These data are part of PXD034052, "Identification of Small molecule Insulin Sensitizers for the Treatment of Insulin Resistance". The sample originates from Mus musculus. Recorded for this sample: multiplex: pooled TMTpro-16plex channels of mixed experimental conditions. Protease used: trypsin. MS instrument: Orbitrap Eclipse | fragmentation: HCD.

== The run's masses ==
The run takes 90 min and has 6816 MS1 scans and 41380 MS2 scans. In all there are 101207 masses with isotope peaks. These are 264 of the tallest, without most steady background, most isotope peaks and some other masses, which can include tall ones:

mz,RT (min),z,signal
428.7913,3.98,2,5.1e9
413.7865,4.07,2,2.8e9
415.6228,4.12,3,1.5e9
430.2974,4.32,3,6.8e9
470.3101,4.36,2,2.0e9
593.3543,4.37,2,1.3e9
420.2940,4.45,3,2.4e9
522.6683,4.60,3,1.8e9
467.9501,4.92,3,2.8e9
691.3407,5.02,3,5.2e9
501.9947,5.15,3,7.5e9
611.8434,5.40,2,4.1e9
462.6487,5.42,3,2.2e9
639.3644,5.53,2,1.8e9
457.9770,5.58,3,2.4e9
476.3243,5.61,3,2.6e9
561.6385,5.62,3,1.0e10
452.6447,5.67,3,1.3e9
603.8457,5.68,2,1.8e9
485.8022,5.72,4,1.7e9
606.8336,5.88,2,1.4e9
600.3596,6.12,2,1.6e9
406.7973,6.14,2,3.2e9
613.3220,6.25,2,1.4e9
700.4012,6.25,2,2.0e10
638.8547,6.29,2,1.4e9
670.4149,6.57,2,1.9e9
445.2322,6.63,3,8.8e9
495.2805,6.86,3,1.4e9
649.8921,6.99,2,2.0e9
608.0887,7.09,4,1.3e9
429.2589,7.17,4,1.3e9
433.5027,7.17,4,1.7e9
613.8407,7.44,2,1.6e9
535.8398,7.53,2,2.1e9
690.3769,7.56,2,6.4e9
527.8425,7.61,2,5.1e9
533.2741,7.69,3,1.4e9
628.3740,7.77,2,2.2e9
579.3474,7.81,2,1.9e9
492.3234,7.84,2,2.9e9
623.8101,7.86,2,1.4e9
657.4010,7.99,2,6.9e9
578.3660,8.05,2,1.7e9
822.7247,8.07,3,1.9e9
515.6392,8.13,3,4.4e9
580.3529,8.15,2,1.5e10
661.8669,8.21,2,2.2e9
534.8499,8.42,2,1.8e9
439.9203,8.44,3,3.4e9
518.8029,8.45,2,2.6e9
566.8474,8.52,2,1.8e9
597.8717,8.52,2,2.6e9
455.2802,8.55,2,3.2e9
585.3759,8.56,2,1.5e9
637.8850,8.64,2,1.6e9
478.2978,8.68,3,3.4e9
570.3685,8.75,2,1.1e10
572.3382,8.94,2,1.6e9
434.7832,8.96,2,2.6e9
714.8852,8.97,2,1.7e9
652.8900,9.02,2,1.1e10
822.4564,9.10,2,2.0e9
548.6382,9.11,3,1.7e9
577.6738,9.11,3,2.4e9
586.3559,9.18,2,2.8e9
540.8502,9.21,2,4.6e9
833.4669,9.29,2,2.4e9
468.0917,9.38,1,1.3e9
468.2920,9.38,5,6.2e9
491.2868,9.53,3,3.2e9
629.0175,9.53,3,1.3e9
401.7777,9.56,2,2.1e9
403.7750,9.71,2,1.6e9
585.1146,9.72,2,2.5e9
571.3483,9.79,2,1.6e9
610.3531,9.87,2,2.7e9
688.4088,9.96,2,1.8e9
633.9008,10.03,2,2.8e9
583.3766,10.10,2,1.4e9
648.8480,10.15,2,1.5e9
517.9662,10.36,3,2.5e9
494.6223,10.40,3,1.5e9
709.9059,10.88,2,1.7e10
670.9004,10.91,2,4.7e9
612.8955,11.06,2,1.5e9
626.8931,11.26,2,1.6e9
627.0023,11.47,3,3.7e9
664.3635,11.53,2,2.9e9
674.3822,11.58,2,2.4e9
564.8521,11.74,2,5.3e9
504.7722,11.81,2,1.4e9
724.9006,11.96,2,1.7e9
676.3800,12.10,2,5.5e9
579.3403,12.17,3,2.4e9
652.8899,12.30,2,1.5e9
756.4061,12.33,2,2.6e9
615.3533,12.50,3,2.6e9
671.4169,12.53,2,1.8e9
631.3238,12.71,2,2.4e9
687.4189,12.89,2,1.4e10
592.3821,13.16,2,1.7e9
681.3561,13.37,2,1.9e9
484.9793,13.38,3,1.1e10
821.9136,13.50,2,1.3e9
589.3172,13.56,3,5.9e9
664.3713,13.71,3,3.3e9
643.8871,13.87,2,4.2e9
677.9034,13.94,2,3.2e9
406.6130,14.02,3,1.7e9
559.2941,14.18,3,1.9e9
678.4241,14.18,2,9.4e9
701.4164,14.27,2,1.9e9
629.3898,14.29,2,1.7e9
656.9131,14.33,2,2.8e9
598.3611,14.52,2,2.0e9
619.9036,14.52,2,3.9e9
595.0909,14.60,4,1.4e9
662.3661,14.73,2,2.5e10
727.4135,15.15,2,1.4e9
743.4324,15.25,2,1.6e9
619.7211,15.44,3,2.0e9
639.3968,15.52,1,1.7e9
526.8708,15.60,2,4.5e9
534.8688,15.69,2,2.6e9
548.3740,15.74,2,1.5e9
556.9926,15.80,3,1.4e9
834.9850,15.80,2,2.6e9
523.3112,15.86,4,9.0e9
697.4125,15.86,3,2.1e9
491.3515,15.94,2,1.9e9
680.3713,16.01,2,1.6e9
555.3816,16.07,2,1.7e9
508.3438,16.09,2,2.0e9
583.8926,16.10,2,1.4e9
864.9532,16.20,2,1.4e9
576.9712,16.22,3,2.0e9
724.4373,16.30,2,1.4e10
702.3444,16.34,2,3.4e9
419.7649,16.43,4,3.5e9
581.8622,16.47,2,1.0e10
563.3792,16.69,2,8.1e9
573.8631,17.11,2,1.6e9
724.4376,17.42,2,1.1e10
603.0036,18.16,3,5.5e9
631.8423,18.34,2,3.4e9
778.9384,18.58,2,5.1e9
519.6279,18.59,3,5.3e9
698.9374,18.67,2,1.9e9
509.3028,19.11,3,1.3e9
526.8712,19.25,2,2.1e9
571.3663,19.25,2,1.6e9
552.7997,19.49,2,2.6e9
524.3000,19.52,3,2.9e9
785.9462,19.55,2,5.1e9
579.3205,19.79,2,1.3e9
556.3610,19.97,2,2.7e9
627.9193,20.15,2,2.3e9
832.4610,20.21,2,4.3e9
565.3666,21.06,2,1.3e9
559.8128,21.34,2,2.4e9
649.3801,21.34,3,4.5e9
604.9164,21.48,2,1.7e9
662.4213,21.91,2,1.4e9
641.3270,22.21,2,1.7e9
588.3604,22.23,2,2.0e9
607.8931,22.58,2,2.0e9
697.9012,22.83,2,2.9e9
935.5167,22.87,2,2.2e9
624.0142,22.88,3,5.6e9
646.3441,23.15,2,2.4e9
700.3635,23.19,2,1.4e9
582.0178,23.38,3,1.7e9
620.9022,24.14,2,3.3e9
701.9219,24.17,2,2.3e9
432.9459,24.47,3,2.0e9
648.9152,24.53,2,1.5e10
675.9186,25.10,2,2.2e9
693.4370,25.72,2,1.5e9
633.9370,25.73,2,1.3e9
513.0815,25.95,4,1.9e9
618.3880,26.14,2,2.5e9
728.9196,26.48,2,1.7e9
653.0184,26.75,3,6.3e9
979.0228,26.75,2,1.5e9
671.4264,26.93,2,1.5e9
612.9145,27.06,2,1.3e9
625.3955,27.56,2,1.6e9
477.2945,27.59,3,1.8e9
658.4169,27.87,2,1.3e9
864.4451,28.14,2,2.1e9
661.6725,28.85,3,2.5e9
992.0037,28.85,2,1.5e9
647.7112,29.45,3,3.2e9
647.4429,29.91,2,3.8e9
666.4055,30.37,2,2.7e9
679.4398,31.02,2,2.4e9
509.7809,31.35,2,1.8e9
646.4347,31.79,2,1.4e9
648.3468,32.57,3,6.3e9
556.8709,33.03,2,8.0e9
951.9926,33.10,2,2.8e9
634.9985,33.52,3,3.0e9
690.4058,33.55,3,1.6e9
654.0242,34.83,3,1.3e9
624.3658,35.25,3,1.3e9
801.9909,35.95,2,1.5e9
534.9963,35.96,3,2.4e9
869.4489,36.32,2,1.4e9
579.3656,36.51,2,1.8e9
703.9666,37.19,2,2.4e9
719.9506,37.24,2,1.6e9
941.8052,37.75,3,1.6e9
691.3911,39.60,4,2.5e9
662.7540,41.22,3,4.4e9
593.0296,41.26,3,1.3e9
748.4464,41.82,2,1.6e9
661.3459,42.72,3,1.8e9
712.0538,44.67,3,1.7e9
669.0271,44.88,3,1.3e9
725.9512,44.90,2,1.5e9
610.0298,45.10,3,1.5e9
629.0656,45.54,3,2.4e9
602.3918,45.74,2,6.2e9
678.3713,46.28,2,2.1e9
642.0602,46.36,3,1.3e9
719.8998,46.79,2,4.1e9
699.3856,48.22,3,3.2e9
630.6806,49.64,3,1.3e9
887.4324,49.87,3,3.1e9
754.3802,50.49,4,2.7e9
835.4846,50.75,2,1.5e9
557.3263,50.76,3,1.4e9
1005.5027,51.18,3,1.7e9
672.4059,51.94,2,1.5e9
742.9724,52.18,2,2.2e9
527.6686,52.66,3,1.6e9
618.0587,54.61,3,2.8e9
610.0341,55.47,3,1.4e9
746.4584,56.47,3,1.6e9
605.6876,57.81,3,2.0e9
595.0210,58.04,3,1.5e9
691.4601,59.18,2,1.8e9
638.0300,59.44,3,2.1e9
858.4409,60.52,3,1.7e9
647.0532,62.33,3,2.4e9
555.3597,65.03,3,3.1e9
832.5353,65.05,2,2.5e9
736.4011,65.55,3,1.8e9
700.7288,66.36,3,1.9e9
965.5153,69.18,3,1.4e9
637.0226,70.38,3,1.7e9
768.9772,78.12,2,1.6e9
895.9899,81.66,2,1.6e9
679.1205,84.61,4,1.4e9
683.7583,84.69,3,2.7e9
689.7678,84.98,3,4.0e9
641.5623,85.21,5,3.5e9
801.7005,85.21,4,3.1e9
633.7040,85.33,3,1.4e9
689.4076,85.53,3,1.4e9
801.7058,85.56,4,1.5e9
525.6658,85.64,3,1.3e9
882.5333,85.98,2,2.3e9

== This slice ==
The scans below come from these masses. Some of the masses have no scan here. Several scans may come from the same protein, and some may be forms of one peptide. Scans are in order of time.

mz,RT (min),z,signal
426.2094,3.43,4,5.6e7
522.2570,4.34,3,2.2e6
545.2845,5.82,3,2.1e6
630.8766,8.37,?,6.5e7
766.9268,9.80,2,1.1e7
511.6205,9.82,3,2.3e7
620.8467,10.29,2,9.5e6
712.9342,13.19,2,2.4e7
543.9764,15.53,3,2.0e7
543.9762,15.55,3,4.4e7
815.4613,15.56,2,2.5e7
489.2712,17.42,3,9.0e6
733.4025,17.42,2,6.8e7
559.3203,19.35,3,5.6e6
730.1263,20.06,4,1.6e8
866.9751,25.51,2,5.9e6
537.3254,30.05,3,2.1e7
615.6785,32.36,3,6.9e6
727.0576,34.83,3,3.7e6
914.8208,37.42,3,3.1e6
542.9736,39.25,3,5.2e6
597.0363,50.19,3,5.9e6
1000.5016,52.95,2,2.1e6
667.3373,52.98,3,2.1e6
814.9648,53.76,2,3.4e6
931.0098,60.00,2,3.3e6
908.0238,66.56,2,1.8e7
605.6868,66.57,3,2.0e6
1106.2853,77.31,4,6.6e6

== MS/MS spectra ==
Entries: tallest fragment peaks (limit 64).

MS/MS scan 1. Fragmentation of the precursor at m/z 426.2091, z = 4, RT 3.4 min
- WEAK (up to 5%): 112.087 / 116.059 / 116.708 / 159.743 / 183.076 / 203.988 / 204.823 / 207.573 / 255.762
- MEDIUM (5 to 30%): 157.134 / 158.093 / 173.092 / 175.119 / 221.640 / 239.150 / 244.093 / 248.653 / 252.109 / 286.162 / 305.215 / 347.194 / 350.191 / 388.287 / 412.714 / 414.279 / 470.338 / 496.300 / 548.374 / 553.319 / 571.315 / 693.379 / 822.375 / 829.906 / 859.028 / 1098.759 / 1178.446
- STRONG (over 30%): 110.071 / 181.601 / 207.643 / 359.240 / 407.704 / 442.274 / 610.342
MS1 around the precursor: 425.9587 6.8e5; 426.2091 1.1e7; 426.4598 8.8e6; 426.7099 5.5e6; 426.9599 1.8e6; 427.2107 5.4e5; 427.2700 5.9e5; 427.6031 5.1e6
Peak labels: y1 at 175.119 | y3 at 359.240 | y4 at 496.300 | y4^2+ at 248.653 | y5 at 553.319 | y6 at 610.342 | b1 at 442.274 | b1^2+ at 221.640 | b2 at 571.315 | b2^2+ at 286.162 | b4^2+ at 350.191 | b5^2+ at 407.704 | y1-17 at 158.093 | y7-64 at 693.379 | a1 at 414.279 | internal AGD at 244.093 | internal GGH at 252.109 | imm(H) at 110.071 | imm(R-17) at 112.087 | intact tag at 305.215
Call: [TMTpro]-HEAGDMM[Oxidation]GGHAIR
Chance of being right: 0.50
Alternatives: [TMTpro]-HEAGDM[Oxidation]MGGHAIR (0.50)
Too few site-determining ions to place the modification firmly.

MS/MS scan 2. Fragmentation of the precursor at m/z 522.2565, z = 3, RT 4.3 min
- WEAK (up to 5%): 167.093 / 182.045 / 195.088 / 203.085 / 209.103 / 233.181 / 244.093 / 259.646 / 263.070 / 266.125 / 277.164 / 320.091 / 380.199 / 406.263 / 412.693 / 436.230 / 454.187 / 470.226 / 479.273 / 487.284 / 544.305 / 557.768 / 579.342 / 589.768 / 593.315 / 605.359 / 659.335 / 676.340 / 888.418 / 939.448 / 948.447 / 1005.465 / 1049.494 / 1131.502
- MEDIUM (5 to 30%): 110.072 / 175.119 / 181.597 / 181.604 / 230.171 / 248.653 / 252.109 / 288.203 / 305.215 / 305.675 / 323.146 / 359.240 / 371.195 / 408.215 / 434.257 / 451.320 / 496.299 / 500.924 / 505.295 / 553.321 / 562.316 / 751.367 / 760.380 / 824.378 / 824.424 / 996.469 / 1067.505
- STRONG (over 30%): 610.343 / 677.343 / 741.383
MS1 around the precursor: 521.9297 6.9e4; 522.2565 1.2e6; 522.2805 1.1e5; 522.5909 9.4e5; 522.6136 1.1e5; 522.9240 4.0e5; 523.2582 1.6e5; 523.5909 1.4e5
Peak labels: y1 at 175.119 | y2 at 288.203 | y3 at 359.240 | y4 at 496.299 | y4^2+ at 248.653 | y5 at 553.321 | y5^2+ at 277.164 | y6 at 610.343 | y6^2+ at 305.675 | y7 at 741.383 | y7^2+ at 371.195 | y8 at 888.418 | y11 at 1131.502 | b1 at 434.257 | b2 at 505.295 | b3 at 562.316 | b4 at 677.343 | b5 at 824.378 | y4-17 at 479.273 | y6-17 at 593.315 | y8-64 at 824.424 | y9-64 at 939.448 | y10-64 at 996.469 | y11-64 at 1067.505 | b2-18 at 487.284 | b3-18 at 544.305 | b4-18 at 659.335 | b5-64 at 760.380 | b7-64 at 948.447 | b8-64 at 1005.465 | a1 at 406.263 | precursor-64^3+ at 500.924 | internal GH-28 at 167.093 | internal GH at 195.088 | internal HA at 209.103 | internal AGD at 244.093 | internal GGH at 252.109 | internal DM[Oxidation] at 263.070 | internal GHA at 266.125 | internal GDM[Oxidation] at 320.091 | internal GGHA at 323.146 | imm(H) at 110.072 | intact tag at 305.215
Call: [TMTpro]-EAGDM[Oxidation]MGGHAIR
Chance of being right: 0.99
Alternatives: n/a

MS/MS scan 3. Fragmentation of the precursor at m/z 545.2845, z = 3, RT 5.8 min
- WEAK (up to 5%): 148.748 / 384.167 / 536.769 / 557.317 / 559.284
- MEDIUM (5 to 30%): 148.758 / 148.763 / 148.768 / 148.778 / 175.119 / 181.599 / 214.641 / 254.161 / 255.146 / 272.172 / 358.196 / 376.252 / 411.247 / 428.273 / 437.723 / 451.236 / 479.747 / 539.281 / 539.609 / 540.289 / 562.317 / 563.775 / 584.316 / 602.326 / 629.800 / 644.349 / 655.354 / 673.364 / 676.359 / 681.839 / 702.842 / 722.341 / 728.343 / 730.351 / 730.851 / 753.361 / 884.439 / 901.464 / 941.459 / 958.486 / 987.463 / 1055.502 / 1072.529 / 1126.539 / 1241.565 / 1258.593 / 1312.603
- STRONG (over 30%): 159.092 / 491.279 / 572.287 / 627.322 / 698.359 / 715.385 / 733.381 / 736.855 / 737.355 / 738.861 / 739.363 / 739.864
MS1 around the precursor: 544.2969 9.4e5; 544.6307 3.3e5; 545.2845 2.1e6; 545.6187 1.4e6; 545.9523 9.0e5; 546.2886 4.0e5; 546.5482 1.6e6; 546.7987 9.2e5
Peak labels: y1 at 175.119 | y2 at 272.172 | y3 at 428.273 | y3^2+ at 214.641 | y4 at 557.317 | y5 at 644.349 | y6 at 715.385 | y6^2+ at 358.196 | y7 at 901.464 | y7^2+ at 451.236 | y8 at 958.486 | y8^2+ at 479.747 | y9 at 1072.529 | y9^2+ at 536.769 | y10^2+ at 572.287 | y11 at 1258.593 | y11^2+ at 629.800 | b1 at 376.252 | b2 at 491.279 | b3 at 562.317 | b4 at 676.359 | b5 at 733.381 | b10^2+ at 681.839 | y2-18 at 254.161 | y2-17 at 255.146 | y3-17 at 411.247 | y4-17 at 540.289 | y5-17 at 627.322 | y6-17 at 698.359 | y7-17 at 884.439 | y8-17 at 941.459 | y9-17 at 1055.502 | y10-17 at 1126.539 | y10-17^2+ at 563.775 | y11-17 at 1241.565 | precursor-18^3+ at 539.281 | precursor-17^3+ at 539.609 | imm(W) at 159.092
Call: [TMTpro]-ADANGWASERPR
Chance of being right: 0.99
Alternatives: n/a

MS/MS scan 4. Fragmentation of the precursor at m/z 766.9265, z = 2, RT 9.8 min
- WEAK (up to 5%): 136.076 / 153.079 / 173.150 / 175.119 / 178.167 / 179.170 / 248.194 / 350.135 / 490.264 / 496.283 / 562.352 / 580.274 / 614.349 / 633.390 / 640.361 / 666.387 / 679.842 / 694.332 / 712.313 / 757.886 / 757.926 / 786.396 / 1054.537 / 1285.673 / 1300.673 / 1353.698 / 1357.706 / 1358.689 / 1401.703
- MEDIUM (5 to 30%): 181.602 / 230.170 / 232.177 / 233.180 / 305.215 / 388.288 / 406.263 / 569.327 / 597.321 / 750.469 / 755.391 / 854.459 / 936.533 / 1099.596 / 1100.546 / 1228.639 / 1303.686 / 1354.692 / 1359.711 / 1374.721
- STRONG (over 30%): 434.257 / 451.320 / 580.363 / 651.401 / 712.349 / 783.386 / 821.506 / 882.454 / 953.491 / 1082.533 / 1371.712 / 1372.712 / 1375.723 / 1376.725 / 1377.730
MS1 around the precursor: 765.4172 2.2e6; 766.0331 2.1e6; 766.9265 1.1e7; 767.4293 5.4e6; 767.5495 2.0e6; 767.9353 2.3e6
Peak labels: y1 at 451.320 | y2 at 580.363 | y3 at 651.401 | y4 at 750.469 | y5 at 821.506 | y6 at 936.533 | y7 at 1099.596 | b1 at 434.257 | b2 at 597.321 | b3 at 712.349 | b4 at 783.386 | b5 at 882.454 | b6 at 953.491 | b7 at 1082.533 | y2-18 at 562.352 | y3-18 at 633.390 | b3-18 at 694.332 | a1 at 406.263 | a2 at 569.327 | a4 at 755.391 | a5 at 854.459 | a7 at 1054.537 | precursor-18^2+ at 757.926 | internal YDA at 350.135 | imm(Y) at 136.076 | intact tag at 305.215
Call: [TMTpro]-EYDAVAEK[TMTpro]
Chance of being right: 0.99
Alternatives: n/a

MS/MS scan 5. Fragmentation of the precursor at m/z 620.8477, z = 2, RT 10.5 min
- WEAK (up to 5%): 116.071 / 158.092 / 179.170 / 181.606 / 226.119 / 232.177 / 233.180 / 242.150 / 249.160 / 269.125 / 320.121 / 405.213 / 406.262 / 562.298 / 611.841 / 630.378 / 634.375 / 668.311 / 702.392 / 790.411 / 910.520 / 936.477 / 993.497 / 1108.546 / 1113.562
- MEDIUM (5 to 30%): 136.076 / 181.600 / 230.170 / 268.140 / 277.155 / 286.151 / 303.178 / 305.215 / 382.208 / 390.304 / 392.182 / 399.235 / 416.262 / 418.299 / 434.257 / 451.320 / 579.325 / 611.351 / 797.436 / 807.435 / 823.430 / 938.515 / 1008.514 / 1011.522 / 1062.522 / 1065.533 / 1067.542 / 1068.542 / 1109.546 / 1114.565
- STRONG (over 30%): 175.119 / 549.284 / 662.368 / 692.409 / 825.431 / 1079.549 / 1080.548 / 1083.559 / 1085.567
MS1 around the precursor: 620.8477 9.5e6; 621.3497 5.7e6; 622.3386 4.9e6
Peak labels: y1 at 175.119 | y2 at 303.178 | y3 at 416.262 | y4 at 579.325 | y5 at 692.409 | y6 at 807.435 | b1 at 434.257 | b2 at 549.284 | b3 at 662.368 | b4 at 825.431 | b5 at 938.515 | y1-17 at 158.092 | y2-17 at 286.151 | y3-17 at 399.235 | y4-17 at 562.298 | y6-17 at 790.411 | a1 at 406.262 | a3 at 634.375 | a4 at 797.436 | a5 at 910.520 | precursor-18^2+ at 611.841 | internal LQ at 242.150 | internal LY-28 at 249.160 | internal LY at 277.155 | internal DLY at 392.182 | internal YLQ at 405.213 | imm(Y) at 136.076 | intact tag at 305.215
Call: [TMTpro]-EDLYLQR
Chance of being right: 0.99
Alternatives: n/a

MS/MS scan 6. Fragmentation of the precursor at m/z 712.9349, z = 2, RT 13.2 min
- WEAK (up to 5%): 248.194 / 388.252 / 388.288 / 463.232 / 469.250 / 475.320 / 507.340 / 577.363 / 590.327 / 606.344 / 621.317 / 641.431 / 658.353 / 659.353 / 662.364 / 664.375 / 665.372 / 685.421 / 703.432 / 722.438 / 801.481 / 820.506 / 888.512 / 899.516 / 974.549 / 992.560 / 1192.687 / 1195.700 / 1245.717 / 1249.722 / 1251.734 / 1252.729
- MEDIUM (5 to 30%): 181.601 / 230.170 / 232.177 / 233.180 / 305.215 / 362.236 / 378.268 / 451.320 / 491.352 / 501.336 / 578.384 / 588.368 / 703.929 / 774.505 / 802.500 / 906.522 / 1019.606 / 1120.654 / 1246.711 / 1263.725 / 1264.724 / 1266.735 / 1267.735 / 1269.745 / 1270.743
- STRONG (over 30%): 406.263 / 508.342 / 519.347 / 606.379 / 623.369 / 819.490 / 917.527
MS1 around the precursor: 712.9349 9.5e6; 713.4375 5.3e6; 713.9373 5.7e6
Peak labels: y1 at 451.320 | y2 at 508.342 | y3 at 623.369 | y4 at 722.438 | y5 at 819.490 | y6 at 906.522 | y7 at 1019.606 | b1 at 406.263 | b2 at 519.347 | b3 at 606.379 | b4 at 703.432 | b5 at 802.500 | b6 at 917.527 | b7 at 974.549 | y3-17 at 606.344 | y5-18 at 801.481 | y6-18 at 888.512 | b2-18 at 501.336 | b3-18 at 588.368 | b4-18 at 685.421 | b6-18 at 899.516 | a1 at 378.268 | a2 at 491.352 | a3 at 578.384 | a5 at 774.505 | precursor-18^2+ at 703.929 | intact tag at 305.215
Call: [TMTpro]-TLSPVDGK[TMTpro]
Chance of being right: 0.99
Alternatives: n/a

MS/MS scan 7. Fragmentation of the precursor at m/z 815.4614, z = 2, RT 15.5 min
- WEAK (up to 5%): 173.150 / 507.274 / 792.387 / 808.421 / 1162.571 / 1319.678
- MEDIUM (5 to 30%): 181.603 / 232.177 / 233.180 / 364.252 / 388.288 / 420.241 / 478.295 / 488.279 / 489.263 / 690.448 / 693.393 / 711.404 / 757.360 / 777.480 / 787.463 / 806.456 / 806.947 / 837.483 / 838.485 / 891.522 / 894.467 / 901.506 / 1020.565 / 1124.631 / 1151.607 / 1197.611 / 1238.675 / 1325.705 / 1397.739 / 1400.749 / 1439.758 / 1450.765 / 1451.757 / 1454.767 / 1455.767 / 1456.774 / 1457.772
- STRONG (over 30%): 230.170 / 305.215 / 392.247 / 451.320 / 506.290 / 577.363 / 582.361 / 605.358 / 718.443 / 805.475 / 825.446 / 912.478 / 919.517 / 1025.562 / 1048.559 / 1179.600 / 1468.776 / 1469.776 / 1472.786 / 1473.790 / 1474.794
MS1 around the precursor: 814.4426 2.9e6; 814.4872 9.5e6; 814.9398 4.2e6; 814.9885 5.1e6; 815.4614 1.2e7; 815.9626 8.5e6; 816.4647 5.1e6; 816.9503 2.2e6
Peak labels: y1 at 451.320 | y2 at 582.361 | y3 at 711.404 | y4 at 825.446 | y5 at 912.478 | y6 at 1025.562 | y7 at 1124.631 | y8 at 1238.675 | b1 at 392.247 | b2 at 506.290 | b3 at 605.358 | b4 at 718.443 | b5 at 805.475 | b6 at 919.517 | b7 at 1048.559 | b8 at 1179.600 | y3-18 at 693.393 | y4-17 at 808.421 | y5-18 at 894.467 | b2-18 at 488.279 | b2-17 at 489.263 | b5-18 at 787.463 | b6-18 at 901.506 | b8-17 at 1162.571 | a1 at 364.252 | a2 at 478.295 | a3 at 577.363 | a4 at 690.448 | a5 at 777.480 | a6 at 891.522 | a7 at 1020.565 | a8 at 1151.607 | precursor-18^2+ at 806.456 | precursor-17^2+ at 806.947 | intact tag at 305.215
Call: [TMTpro]-SNVLSNEMK[TMTpro]
Chance of being right: 0.99
Alternatives: n/a

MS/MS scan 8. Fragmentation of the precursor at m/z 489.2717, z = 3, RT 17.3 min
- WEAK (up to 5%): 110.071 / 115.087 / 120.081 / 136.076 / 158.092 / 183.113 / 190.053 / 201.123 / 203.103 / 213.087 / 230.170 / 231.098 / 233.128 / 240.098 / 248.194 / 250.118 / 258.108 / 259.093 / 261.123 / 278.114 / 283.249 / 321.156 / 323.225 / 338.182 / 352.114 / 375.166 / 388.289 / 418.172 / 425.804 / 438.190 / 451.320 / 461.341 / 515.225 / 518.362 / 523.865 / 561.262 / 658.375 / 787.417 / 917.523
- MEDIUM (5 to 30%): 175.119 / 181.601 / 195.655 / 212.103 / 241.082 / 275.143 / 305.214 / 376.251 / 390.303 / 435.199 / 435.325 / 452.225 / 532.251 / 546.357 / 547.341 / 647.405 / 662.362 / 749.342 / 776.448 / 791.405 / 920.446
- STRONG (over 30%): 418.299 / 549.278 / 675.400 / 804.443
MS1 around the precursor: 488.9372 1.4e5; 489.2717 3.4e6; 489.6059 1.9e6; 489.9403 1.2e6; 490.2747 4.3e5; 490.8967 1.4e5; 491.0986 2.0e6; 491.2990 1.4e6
Peak labels: y1 at 175.119 | y2 at 338.182 | y3 at 452.225 | y4 at 549.278 | y4^2+ at 275.143 | y5 at 662.362 | y6 at 791.405 | y7 at 920.446 | b1 at 418.299 | b2 at 546.357 | b3 at 675.400 | b4 at 804.443 | b5 at 917.523 | y1-17 at 158.092 | y2-17 at 321.156 | y3-17 at 435.199 | y4-17 at 532.251 | b3-17 at 658.375 | b4-17 at 787.417 | a1 at 390.303 | a2 at 518.362 | a3 at 647.405 | a4 at 776.448 | internal PN at 212.103 | internal EE-28 at 231.098 | internal QE-18 at 240.098 | internal EE-18 at 241.082 | internal NY-28 at 250.118 | internal QE at 258.108 | internal EE at 259.093 | internal NY at 278.114 | internal PNY at 375.166 | imm(Y) at 136.076 | intact tag at 305.214
Call: [TMTpro]-IQEEIPNYR
Chance of being right: 0.99
Alternatives: n/a

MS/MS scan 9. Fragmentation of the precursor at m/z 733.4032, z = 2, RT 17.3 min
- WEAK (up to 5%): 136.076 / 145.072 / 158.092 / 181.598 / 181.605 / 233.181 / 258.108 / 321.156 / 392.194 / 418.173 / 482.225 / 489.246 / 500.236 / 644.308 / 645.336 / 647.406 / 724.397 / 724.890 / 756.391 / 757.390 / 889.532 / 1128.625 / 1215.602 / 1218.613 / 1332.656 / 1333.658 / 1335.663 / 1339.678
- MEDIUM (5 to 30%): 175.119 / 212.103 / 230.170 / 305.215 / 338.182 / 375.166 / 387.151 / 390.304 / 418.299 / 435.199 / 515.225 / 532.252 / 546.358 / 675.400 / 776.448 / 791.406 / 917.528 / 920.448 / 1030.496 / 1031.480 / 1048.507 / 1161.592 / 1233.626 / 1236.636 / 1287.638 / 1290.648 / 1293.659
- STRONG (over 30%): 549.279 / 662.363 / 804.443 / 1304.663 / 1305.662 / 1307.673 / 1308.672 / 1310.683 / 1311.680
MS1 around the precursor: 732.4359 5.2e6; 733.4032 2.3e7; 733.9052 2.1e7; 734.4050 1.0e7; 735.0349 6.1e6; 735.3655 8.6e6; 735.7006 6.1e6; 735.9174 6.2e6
The same neutral mass as scan 8, at another charge and at about the same time. The peaks in common include scan 8's b4, b5, y1, y2, y4, y5, y6 and y7.
Peak labels: y1 at 175.119 | y2 at 338.182 | y4 at 549.279 | y5 at 662.363 | y6 at 791.406 | y7 at 920.448 | y8 at 1048.507 | b1 at 418.299 | b2 at 546.358 | b3 at 675.400 | b4 at 804.443 | b5 at 917.528 | b7 at 1128.625 | y1-17 at 158.092 | y2-17 at 321.156 | y3-17 at 435.199 | y4-17 at 532.252 | y5-17 at 645.336 | y8-18 at 1030.496 | y8-17 at 1031.480 | a1 at 390.304 | a3 at 647.406 | a4 at 776.448 | a5 at 889.532 | precursor-18^2+ at 724.397 | precursor-17^2+ at 724.890 | internal PNY at 375.166 | internal QEE at 387.151 | internal QEEI at 500.236 | imm(Y) at 136.076 | intact tag at 305.215
Call: [TMTpro]-IQEEIPNYR
Chance of being right: 0.99
Alternatives: n/a

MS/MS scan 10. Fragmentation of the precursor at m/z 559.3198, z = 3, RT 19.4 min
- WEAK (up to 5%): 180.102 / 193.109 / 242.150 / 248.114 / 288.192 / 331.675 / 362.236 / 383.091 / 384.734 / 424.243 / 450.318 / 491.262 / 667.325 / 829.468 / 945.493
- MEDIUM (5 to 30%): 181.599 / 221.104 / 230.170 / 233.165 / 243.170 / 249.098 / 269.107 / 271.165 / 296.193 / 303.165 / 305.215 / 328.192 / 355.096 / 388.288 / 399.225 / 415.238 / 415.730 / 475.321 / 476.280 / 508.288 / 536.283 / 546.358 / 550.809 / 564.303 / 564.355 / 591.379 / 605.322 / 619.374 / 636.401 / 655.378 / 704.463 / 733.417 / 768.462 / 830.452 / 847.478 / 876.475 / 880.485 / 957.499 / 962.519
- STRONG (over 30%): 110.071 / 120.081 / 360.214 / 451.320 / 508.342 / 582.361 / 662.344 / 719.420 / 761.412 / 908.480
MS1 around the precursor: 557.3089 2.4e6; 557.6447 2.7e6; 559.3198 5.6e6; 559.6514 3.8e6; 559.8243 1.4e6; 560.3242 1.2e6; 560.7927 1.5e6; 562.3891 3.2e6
Peak labels: y1 at 451.320 | y2 at 508.342 | y3 at 655.378 | y3^2+ at 328.192 | y4 at 768.462 | y4^2+ at 384.734 | b1 at 362.236 | b2 at 476.280 | b3 at 605.322 | b4 at 662.344 | b5 at 761.412 | b6 at 908.480 | y3-64 at 591.379 | y3-64^2+ at 296.193 | y4-64 at 704.463 | a5 at 733.417 | a6 at 880.485 | imm(F) at 120.081 | intact tag at 305.215
Call: [TMTpro]-GNEGVFIM[Oxidation]GK[TMTpro]
Chance of being right: 0.90
Alternatives: n/a

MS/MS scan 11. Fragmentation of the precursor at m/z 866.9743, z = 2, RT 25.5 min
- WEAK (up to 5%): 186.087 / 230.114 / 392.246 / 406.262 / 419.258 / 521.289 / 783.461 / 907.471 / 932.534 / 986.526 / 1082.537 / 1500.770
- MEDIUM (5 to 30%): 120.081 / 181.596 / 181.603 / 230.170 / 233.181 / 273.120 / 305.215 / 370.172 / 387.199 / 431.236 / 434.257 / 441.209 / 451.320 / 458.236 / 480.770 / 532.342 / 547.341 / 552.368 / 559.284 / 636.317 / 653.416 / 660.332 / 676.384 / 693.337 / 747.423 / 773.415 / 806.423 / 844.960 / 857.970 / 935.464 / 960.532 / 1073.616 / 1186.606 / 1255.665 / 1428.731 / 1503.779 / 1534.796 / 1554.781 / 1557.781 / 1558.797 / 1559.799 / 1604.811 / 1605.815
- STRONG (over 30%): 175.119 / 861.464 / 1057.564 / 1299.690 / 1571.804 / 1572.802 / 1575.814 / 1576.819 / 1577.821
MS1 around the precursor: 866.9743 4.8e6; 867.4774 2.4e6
Peak labels: y1 at 175.119 | y3 at 387.199 | y4 at 458.236 | y5 at 559.284 | y6 at 660.332 | y7 at 773.415 | y9 at 986.526 | y10 at 1057.564 | y11 at 1186.606 | y12 at 1299.690 | b1 at 434.257 | b2 at 547.341 | b3 at 676.384 | b4 at 747.423 | b5 at 861.464 | b6 at 960.532 | b7 at 1073.616 | y2-17 at 273.120 | y3-17 at 370.172 | y4-17 at 441.209 | a1 at 406.262 | a6 at 932.534 | precursor-18^2+ at 857.970 | intact tag at 305.215
Call: [TMTpro]-ELEANVLTTAPDR
Chance of being right: 0.99
Alternatives: n/a

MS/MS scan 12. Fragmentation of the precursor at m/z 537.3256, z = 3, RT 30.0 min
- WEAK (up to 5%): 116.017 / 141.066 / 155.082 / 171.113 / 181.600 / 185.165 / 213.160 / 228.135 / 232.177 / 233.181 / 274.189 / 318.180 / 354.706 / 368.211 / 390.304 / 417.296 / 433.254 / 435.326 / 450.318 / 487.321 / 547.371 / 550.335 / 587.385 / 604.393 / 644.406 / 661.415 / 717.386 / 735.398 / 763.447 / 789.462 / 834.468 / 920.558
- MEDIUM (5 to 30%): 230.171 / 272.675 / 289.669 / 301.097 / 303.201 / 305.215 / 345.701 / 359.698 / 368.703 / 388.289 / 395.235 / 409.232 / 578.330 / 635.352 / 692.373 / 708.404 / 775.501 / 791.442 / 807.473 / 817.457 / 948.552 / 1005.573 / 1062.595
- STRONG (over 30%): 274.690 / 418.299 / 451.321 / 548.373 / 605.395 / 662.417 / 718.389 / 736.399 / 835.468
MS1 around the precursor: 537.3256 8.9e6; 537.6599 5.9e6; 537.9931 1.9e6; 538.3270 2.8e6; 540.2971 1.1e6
Peak labels: y1 at 451.321 | y2 at 548.373 | y2^2+ at 274.690 | y3 at 605.395 | y3^2+ at 303.201 | y4 at 662.417 | y5 at 775.501 | b1 at 418.299 | b2 at 578.330 | b3 at 635.352 | b4 at 736.399 | b5 at 835.468 | b6 at 948.552 | b7 at 1005.573 | b8 at 1062.595 | y3-18 at 587.385 | y4-18 at 644.406 | b4-18 at 718.389 | b5-18 at 817.457 | a1 at 390.304 | a2 at 550.335 | a4 at 708.404 | a5 at 807.473 | a6 at 920.558 | internal GP at 155.082 | internal LG at 171.113 | internal VL-28 at 185.165 | internal VL at 213.160 | internal LGG at 228.135 | intact tag at 305.215
Call: [TMTpro]-LC[Carbamidomethyl]GTVLGGPK[TMTpro]
Chance of being right: 0.99
Alternatives: n/a

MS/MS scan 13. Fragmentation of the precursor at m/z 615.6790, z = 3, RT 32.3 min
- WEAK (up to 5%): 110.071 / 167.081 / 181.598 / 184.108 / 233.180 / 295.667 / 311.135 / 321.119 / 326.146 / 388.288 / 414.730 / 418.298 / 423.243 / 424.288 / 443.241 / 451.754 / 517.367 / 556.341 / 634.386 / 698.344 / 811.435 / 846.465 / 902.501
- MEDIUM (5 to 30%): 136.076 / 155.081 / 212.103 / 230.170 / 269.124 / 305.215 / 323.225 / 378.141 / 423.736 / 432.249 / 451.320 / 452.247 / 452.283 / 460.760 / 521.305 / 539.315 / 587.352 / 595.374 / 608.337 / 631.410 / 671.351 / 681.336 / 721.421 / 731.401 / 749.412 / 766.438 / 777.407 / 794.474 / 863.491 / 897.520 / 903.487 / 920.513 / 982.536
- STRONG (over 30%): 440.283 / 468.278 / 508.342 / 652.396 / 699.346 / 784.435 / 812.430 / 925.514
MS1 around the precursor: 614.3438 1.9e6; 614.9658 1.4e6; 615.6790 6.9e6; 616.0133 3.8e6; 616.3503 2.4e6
Peak labels: y1 at 451.320 | y2 at 508.342 | y3 at 595.374 | y4 at 652.396 | y5 at 766.438 | y6 at 863.491 | y6^2+ at 432.249 | y7 at 920.513 | y7^2+ at 460.760 | b1 at 452.283 | b2 at 539.315 | b3 at 699.346 | b4 at 812.430 | b5 at 925.514 | b6 at 982.536 | y4-18 at 634.386 | y5-17 at 749.412 | y6-17 at 846.465 | y6-18^2+ at 423.243 | y6-17^2+ at 423.736 | y7-18 at 902.501 | y7-17 at 903.487 | y7-18^2+ at 451.754 | y7-17^2+ at 452.247 | b2-18 at 521.305 | b3-18 at 681.336 | a1 at 424.288 | a3 at 671.351 | a4 at 784.435 | a5 at 897.520 | internal GP at 155.081 | internal PN-28 at 184.108 | internal PN at 212.103 | internal GPN at 269.124 | internal GPNG at 326.146 | intact tag at 305.215
Call: [TMTpro]-FSC[Carbamidomethyl]IIGPNGSGK[TMTpro]
Chance of being right: 0.99
Alternatives: n/a

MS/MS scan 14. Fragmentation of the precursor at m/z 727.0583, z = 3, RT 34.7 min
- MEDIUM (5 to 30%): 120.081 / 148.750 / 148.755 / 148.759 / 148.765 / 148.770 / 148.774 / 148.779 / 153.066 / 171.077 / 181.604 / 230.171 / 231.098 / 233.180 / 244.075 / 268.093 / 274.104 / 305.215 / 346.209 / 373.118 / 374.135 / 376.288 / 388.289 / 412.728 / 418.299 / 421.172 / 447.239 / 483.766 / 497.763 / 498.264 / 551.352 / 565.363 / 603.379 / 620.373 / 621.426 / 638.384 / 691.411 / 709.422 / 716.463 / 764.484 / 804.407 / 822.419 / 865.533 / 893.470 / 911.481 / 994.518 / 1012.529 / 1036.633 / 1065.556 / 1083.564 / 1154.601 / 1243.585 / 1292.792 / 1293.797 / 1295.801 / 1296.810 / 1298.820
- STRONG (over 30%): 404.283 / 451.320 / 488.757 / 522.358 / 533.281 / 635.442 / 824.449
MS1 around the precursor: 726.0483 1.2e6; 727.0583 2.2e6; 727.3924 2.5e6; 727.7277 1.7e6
Peak labels: y1 at 451.320 | y2 at 522.358 | y3 at 635.442 | y4 at 764.484 | y5 at 865.533 | b1 at 404.283 | b2 at 551.352 | b3 at 638.384 | b4 at 709.422 | b5 at 824.449 | b6 at 911.481 | b7 at 1012.529 | b8 at 1083.564 | b9 at 1154.601 | b3-18 at 620.373 | b4-18 at 691.411 | b6-18 at 893.470 | b7-18 at 994.518 | b8-18 at 1065.556 | a1 at 376.288 | internal TE at 231.098 | internal SAN[Deamidated] at 274.104 | internal FSAN[Deamidated] at 421.172 | imm(F) at 120.081 | intact tag at 305.215
Call: [TMTpro]-VFSAN[Deamidated]STAAC[Carbamidomethyl]TELAK[TMTpro]
Chance of being right: 0.99
Alternatives: n/a

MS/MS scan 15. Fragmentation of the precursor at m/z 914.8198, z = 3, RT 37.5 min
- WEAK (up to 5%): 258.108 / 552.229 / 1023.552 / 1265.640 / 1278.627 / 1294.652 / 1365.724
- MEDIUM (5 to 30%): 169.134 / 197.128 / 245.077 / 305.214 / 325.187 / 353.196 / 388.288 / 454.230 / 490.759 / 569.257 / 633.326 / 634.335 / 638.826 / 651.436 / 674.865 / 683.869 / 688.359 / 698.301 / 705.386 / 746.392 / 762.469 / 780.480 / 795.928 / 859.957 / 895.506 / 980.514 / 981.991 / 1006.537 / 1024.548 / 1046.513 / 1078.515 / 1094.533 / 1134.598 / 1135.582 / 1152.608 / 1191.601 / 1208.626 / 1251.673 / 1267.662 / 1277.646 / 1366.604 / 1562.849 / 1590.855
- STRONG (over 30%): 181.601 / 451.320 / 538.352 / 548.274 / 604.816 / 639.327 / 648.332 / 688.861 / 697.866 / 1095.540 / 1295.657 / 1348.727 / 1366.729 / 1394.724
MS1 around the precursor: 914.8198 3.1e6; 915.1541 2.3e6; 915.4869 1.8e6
Peak labels: y1 at 451.320 | y2 at 538.352 | y3 at 651.436 | y4 at 780.480 | y5 at 895.506 | y6 at 1024.548 | y7 at 1152.608 | y8 at 1251.673 | y9 at 1348.727 | y9^2+ at 674.865 | b3 at 705.386 | b3^2+ at 353.196 | b5 at 980.514 | b5^2+ at 490.759 | b6 at 1095.540 | b6^2+ at 548.274 | b7 at 1208.626 | b7^2+ at 604.816 | b8 at 1295.657 | b8^2+ at 648.332 | b9 at 1394.724 | b9^2+ at 697.866 | b10^2+ at 746.392 | b11 at 1590.855 | b11^2+ at 795.928 | b12^2+ at 859.957 | b14^2+ at 981.991 | b15^2+ at 1046.513 | y4-18 at 762.469 | y6-18 at 1006.537 | y7-18 at 1134.598 | y7-17 at 1135.582 | b3-17 at 688.359 | b6-17 at 1078.515 | b7-17 at 1191.601 | b8-18 at 1277.646 | b8-17 at 1278.627 | b8-18^2+ at 639.327 | b9-18^2+ at 688.861 | b16-17^2+ at 1094.533 | a8 at 1267.662 | a9 at 1366.729 | a11 at 1562.849 | internal VP-28 at 169.134 | internal VP at 197.128 | internal ED at 245.077 | internal QE at 258.108 | internal PVQ at 325.187 | internal PVQE at 454.230 | internal PVQED at 569.257 | internal PVQEDE at 698.301 | intact tag at 305.214
Call: [TMTpro]-REDFQDISVPVQEDELSK[TMTpro]
Chance of being right: 0.99
Alternatives: n/a

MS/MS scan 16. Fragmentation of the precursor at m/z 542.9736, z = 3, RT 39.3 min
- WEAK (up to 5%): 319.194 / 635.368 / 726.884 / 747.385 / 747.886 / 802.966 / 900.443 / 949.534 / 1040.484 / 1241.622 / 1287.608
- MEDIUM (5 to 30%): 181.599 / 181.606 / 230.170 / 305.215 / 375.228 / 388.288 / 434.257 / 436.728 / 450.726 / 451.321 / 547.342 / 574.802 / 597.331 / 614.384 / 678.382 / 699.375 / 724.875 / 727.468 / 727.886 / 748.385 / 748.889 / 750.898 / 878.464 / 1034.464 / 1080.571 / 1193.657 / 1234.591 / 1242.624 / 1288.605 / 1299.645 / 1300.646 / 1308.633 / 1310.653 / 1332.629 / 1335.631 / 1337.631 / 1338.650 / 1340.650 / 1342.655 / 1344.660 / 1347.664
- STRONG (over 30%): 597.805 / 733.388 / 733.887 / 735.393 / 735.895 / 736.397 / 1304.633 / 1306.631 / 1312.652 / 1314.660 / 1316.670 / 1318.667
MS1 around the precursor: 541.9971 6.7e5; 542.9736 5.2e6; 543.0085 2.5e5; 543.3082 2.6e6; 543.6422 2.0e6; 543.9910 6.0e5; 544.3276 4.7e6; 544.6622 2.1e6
Peak labels: y1 at 451.321 | y2 at 614.384 | y3 at 727.468 | y5 at 949.534 | y6 at 1080.571 | y7 at 1193.657 | y7^2+ at 597.331 | b1 at 434.257 | b2 at 547.342 | b3 at 678.382 | b5 at 900.443 | intact tag at 305.215
Call: [TMTpro]-EIMAEIYK[TMTpro] plus a sodium ion in place of a proton (+21.982 Da), site not determined
Chance of being right: 0.40
Alternatives: n/a

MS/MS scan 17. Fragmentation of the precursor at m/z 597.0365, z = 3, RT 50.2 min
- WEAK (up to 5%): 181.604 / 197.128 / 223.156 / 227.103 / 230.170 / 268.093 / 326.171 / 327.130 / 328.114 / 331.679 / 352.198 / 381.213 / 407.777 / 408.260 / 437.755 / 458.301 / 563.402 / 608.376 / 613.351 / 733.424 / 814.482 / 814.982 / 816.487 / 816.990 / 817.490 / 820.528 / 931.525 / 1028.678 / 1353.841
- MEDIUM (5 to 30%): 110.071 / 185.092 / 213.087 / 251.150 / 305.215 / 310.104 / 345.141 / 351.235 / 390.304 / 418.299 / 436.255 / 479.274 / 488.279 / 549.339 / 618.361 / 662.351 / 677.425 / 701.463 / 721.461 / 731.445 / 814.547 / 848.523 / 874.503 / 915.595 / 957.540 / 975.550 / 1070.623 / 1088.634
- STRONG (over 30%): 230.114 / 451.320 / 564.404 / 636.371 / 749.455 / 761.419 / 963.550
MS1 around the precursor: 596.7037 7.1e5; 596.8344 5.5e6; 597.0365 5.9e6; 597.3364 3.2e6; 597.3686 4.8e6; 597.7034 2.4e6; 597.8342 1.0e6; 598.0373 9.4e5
Peak labels: y1 at 451.320 | y2 at 564.404 | y3 at 701.463 | y3^2+ at 351.235 | y4 at 814.547 | y4^2+ at 407.777 | y5 at 915.595 | y5^2+ at 458.301 | y6 at 1028.678 | y9 at 1353.841 | y9^2+ at 677.425 | b1 at 436.255 | b3 at 662.351 | b4 at 761.419 | b5 at 874.503 | b6 at 975.550 | b7 at 1088.634 | b8^2+ at 613.351 | b6-18 at 957.540 | b7-18 at 1070.623 | a1 at 408.260 | a4 at 733.424 | internal PEV at 326.171 | internal TIH at 352.198 | imm(H) at 110.071 | intact tag at 305.215
Call: [TMTpro]-MPEVITIHLK[TMTpro]
Chance of being right: 0.99
Alternatives: n/a

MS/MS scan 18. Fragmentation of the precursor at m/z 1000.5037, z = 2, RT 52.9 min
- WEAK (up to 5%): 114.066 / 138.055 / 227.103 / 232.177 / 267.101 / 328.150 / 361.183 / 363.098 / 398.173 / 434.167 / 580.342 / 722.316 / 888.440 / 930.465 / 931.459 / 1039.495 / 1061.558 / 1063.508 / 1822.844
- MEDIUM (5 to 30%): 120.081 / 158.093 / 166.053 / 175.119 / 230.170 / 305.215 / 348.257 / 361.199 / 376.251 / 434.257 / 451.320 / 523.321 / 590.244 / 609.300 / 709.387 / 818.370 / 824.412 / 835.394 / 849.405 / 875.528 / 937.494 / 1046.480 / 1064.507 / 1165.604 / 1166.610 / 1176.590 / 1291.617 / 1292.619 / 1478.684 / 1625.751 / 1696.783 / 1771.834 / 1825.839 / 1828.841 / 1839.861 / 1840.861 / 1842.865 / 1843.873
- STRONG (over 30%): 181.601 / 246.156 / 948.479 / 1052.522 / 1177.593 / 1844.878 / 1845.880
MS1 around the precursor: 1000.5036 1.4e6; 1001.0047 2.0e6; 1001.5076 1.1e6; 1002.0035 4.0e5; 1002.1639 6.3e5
Peak labels: y1 at 175.119 | y2 at 246.156 | y3 at 361.183 | y5 at 609.300 | y7 at 835.394 | y8 at 948.479 | y9 at 1063.508 | y10 at 1176.590 | y11 at 1291.617 | b1 at 376.251 | b2 at 523.321 | b3 at 580.342 | b4 at 709.387 | b5 at 824.412 | b6 at 937.494 | b7 at 1052.522 | b8 at 1165.604 | y1-17 at 158.093 | y7-17 at 818.370 | y8-18 at 930.465 | y8-17 at 931.459 | y9-17 at 1046.480 | a1 at 348.257 | internal PE at 227.103 | internal PET at 328.150 | internal PETFD at 590.244 | imm(F) at 120.081 | intact tag at 305.215
Call: [TMTpro]-AFGEDIDLPETFDAR
Chance of being right: 0.99
Alternatives: n/a

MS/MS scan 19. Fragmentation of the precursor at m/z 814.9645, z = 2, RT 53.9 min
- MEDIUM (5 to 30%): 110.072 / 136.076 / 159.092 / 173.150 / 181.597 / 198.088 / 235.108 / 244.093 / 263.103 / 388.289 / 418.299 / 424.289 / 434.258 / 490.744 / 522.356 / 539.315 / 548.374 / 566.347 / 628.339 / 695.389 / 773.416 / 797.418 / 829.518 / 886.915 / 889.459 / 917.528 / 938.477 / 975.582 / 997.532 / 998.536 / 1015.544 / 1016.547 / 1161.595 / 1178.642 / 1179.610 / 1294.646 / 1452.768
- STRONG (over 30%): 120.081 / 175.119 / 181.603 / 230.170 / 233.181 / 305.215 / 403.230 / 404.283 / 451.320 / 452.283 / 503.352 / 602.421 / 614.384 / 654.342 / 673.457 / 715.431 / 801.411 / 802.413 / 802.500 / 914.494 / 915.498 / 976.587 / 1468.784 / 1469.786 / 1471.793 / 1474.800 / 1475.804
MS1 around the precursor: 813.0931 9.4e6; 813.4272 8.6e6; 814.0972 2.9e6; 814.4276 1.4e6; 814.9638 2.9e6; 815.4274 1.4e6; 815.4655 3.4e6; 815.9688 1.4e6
Peak labels: y1 at 451.320 | y2 at 614.384 | y3 at 715.431 | y5 at 975.582 | b1 at 452.283 | b2 at 539.315 | b3 at 654.342 | b4 at 801.411 | b5 at 914.494 | b6 at 1015.544 | b6-18 at 997.532 | a1 at 424.289 | a4 at 773.416 | imm(F) at 120.081 | imm(Y) at 136.076 | intact tag at 305.215
Call: [TMTpro]-FSDFLTYK[TMTpro]
Chance of being right: 0.99
Alternatives: n/a

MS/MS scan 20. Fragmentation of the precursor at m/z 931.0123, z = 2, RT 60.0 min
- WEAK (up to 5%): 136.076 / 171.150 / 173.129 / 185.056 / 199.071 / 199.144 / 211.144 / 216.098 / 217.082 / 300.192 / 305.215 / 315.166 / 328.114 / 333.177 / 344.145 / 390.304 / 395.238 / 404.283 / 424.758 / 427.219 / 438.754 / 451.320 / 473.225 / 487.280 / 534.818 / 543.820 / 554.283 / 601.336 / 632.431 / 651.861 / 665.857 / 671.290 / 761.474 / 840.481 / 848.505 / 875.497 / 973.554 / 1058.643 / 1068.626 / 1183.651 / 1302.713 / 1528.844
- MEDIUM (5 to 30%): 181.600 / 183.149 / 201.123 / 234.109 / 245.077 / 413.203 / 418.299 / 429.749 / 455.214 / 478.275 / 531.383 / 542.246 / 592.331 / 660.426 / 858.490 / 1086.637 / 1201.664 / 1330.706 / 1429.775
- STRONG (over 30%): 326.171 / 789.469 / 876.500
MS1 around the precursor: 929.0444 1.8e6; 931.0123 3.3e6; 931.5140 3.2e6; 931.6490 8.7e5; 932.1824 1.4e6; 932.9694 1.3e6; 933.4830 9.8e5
Peak labels: y2 at 234.109 | y3 at 333.177 | b1 at 418.299 | b2 at 531.383 | b3 at 660.426 | b4 at 789.469 | b5 at 876.500 | b6 at 973.554 | b7 at 1086.637 | b8 at 1201.664 | b9 at 1330.706 | b10 at 1429.775 | b11 at 1528.844 | y2-18 at 216.098 | y2-17 at 217.082 | y3-18 at 315.166 | b5-18 at 858.490 | b7-18 at 1068.626 | b8-18 at 1183.651 | a1 at 390.304 | a3 at 632.431 | a4 at 761.474 | a5 at 848.505 | a7 at 1058.643 | a9 at 1302.713 | internal VV-28 at 171.150 | internal VT-28 at 173.129 | internal PI-28 at 183.149 | internal VV at 199.144 | internal VT at 201.123 | internal PI at 211.144 | internal DE at 245.077 | internal VVT at 300.192 | internal PID at 326.171 | internal DEV at 344.145 | internal SPID at 413.203 | internal ESPI at 427.219 | internal PIDE at 455.214 | internal PIDEV at 554.283 | intact tag at 305.215
Call: [TMTpro]-LIEESPIDEVVVTN
Chance of being right: 0.99
Alternatives: n/a

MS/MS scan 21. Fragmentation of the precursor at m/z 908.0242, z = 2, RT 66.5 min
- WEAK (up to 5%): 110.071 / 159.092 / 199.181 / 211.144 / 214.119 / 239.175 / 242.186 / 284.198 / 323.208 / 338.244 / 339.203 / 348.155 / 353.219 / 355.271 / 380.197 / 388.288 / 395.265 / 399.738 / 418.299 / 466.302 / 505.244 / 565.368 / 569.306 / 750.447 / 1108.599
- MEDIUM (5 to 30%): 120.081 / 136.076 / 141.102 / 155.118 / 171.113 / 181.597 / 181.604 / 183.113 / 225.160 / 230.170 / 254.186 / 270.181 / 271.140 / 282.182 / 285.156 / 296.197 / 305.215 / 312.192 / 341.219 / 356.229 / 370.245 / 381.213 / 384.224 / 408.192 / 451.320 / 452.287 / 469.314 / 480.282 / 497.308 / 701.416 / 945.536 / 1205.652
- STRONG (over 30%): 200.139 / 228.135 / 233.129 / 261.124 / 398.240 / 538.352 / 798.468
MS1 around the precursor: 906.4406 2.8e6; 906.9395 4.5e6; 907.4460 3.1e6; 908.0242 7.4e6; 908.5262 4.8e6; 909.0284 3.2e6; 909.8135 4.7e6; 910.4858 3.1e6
Peak labels: y1 at 451.320 | y2 at 538.352 | y3 at 701.416 | y4 at 798.468 | y5 at 945.536 | y6 at 1108.599 | y7 at 1205.652 | b2 at 228.135 | b3 at 341.219 | b4 at 398.240 | b5 at 497.308 | b3-18 at 323.208 | b4-17 at 381.213 | b5-17 at 480.282 | a2 at 200.139 | a4 at 370.245 | a5 at 469.314 | internal IG at 171.113 | internal IP at 211.144 | internal PY-28 at 233.129 | internal PY at 261.124 | internal IGV at 270.181 | internal IIG at 284.198 | internal PYS at 348.155 | internal PYF at 408.192 | internal PYFP at 505.244 | imm(F) at 120.081 | imm(Y) at 136.076 | intact tag at 305.215
Call: NIIGVIPYFPYSK[TMTpro]
Chance of being right: 0.99
Alternatives: n/a

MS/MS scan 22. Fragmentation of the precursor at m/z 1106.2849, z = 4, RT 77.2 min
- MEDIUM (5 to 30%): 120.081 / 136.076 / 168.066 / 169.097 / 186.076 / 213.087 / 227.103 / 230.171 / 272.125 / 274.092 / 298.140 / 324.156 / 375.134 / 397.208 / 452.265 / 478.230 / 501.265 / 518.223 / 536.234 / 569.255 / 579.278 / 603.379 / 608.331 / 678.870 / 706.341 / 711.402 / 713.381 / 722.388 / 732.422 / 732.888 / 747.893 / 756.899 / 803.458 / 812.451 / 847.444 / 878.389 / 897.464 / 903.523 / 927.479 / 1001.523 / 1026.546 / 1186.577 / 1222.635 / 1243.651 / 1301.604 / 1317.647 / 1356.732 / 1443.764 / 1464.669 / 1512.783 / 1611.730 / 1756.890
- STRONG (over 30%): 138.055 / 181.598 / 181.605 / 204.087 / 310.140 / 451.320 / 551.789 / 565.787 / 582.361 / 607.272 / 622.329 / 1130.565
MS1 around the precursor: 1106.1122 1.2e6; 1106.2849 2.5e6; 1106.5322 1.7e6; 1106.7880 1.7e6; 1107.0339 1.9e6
Peak labels: y1 at 451.320 | y2 at 582.361 | y3 at 711.402 | y4 at 812.451 | y5 at 927.479 | y6 at 1026.546 | y7 at 1186.577 | y8 at 1301.604 | y9 at 1464.669 | y10 at 1611.730 | b3 at 603.379 | b4 at 732.422 | b5 at 803.458 | b7-64 at 1001.523 | b8-64 at 1130.565 | b9-64 at 1243.651 | b10-64 at 1356.732 | b11-64 at 1443.764 | b14-64 at 1756.890 | internal SSP at 272.125 | internal PAE at 298.140 | internal PPD at 310.140 | internal PEP at 324.156 | internal DC[Carbamidomethyl]V at 375.134 | internal PAEV at 397.208 | internal PPDPA at 478.230 | internal PEPPD at 536.234 | internal PAEVGD at 569.255 | internal PPDPAE at 607.272 | imm(F) at 120.081 | imm(Y) at 136.076
Call: [TMTpro]-QGLEAM[Oxidation]DEILSSPEPPDPAEVGDLFYDC[Carbamidomethyl]VDTEMK[TMTpro]
Chance of being right: 0.90
Alternatives: n/a

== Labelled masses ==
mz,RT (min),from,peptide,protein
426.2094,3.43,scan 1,[TMTpro]-HEAGDMM[Oxidation]GGHAIR (site uncertain),Ctsb
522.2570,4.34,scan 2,[TMTpro]-EAGDM[Oxidation]MGGHAIR,Ctsb
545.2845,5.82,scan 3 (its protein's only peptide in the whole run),[TMTpro]-ADANGWASERPR,Mettl25 (rests on one peptide)
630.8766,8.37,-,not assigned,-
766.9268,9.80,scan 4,[TMTpro]-EYDAVAEK[TMTpro],Smc4
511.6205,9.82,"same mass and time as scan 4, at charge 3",[TMTpro]-EYDAVAEK[TMTpro],Smc4
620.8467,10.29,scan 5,[TMTpro]-EDLYLQR,Smc4
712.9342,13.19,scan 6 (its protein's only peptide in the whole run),[TMTpro]-TLSPVDGK[TMTpro],Ehd3 (rests on one peptide)
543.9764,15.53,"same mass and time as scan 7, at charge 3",[TMTpro]-SNVLSNEMK[TMTpro],Smc4
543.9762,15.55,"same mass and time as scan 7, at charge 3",[TMTpro]-SNVLSNEMK[TMTpro],Smc4
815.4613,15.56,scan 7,[TMTpro]-SNVLSNEMK[TMTpro],Smc4
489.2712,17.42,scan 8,[TMTpro]-IQEEIPNYR,Prpsap1
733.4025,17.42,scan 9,[TMTpro]-IQEEIPNYR,Prpsap1
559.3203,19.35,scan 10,[TMTpro]-GNEGVFIM[Oxidation]GK[TMTpro],Sgcb
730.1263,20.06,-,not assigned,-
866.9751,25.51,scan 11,[TMTpro]-ELEANVLTTAPDR,Smc4
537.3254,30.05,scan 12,[TMTpro]-LC[Carbamidomethyl]GTVLGGPK[TMTpro],Ctsb
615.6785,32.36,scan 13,[TMTpro]-FSC[Carbamidomethyl]IIGPNGSGK[TMTpro],Smc4
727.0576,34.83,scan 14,[TMTpro]-VFSAN[Deamidated]STAAC[Carbamidomethyl]TELAK[TMTpro],Prpsap1
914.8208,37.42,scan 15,[TMTpro]-REDFQDISVPVQEDELSK[TMTpro],Usp1
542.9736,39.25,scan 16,[TMTpro]-EIMAEIYK[TMTpro] + a sodium ion in place of a proton (+21.982 Da) (site open) (only a guess),"Ctsb, if the peptide is right"
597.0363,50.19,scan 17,[TMTpro]-MPEVITIHLK[TMTpro],Usp1
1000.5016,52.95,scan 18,[TMTpro]-AFGEDIDLPETFDAR,Ctsb
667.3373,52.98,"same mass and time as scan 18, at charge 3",[TMTpro]-AFGEDIDLPETFDAR,Ctsb
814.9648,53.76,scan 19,[TMTpro]-FSDFLTYK[TMTpro],Ctsb
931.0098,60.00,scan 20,[TMTpro]-LIEESPIDEVVVTN,Prpsap1
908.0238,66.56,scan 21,NIIGVIPYFPYSK[TMTpro],Prpsap1
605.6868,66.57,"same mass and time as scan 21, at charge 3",NIIGVIPYFPYSK[TMTpro],Prpsap1
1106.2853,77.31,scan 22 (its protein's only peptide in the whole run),[TMTpro]-QGLEAM[Oxidation]DEILSSPEPPDPAEVGDLFYDC[Carbamidomethyl]VDTEMK[TMTpro],Scrn1 (rests on one peptide)

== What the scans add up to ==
- Scans 1, 2, 12, 18 and 19: 5 peptides of Cathepsin B (Ctsb, P10605). These scans cover residues 58-67, 73-87, 256-263 and 269-281 of its 339 residues. Scan 16 may belong here too.
- Scans 4, 5, 7, 11 and 13: 5 peptides of Structural maintenance of chromosomes protein 4 (Smc4, Q8CG47). These scans cover residues 106-117, 353-361, 839-851, 867-874 and 1098-1104 of its 1286 residues.
- Scans 8, 9, 14, 20 and 21: 4 peptides of Phosphoribosyl pyrophosphate synthase-associated protein 1 (Prpsap1, Q9D0M1). These scans cover residues 10-24, 91-103, 161-169 and 296-309 of its 356 residues.
- Scans 15 and 17: 2 peptides of Ubiquitin carboxyl-terminal hydrolase 1 (Usp1, Q8BJQ2). These scans cover residues 449-466 and 523-532 of its 784 residues.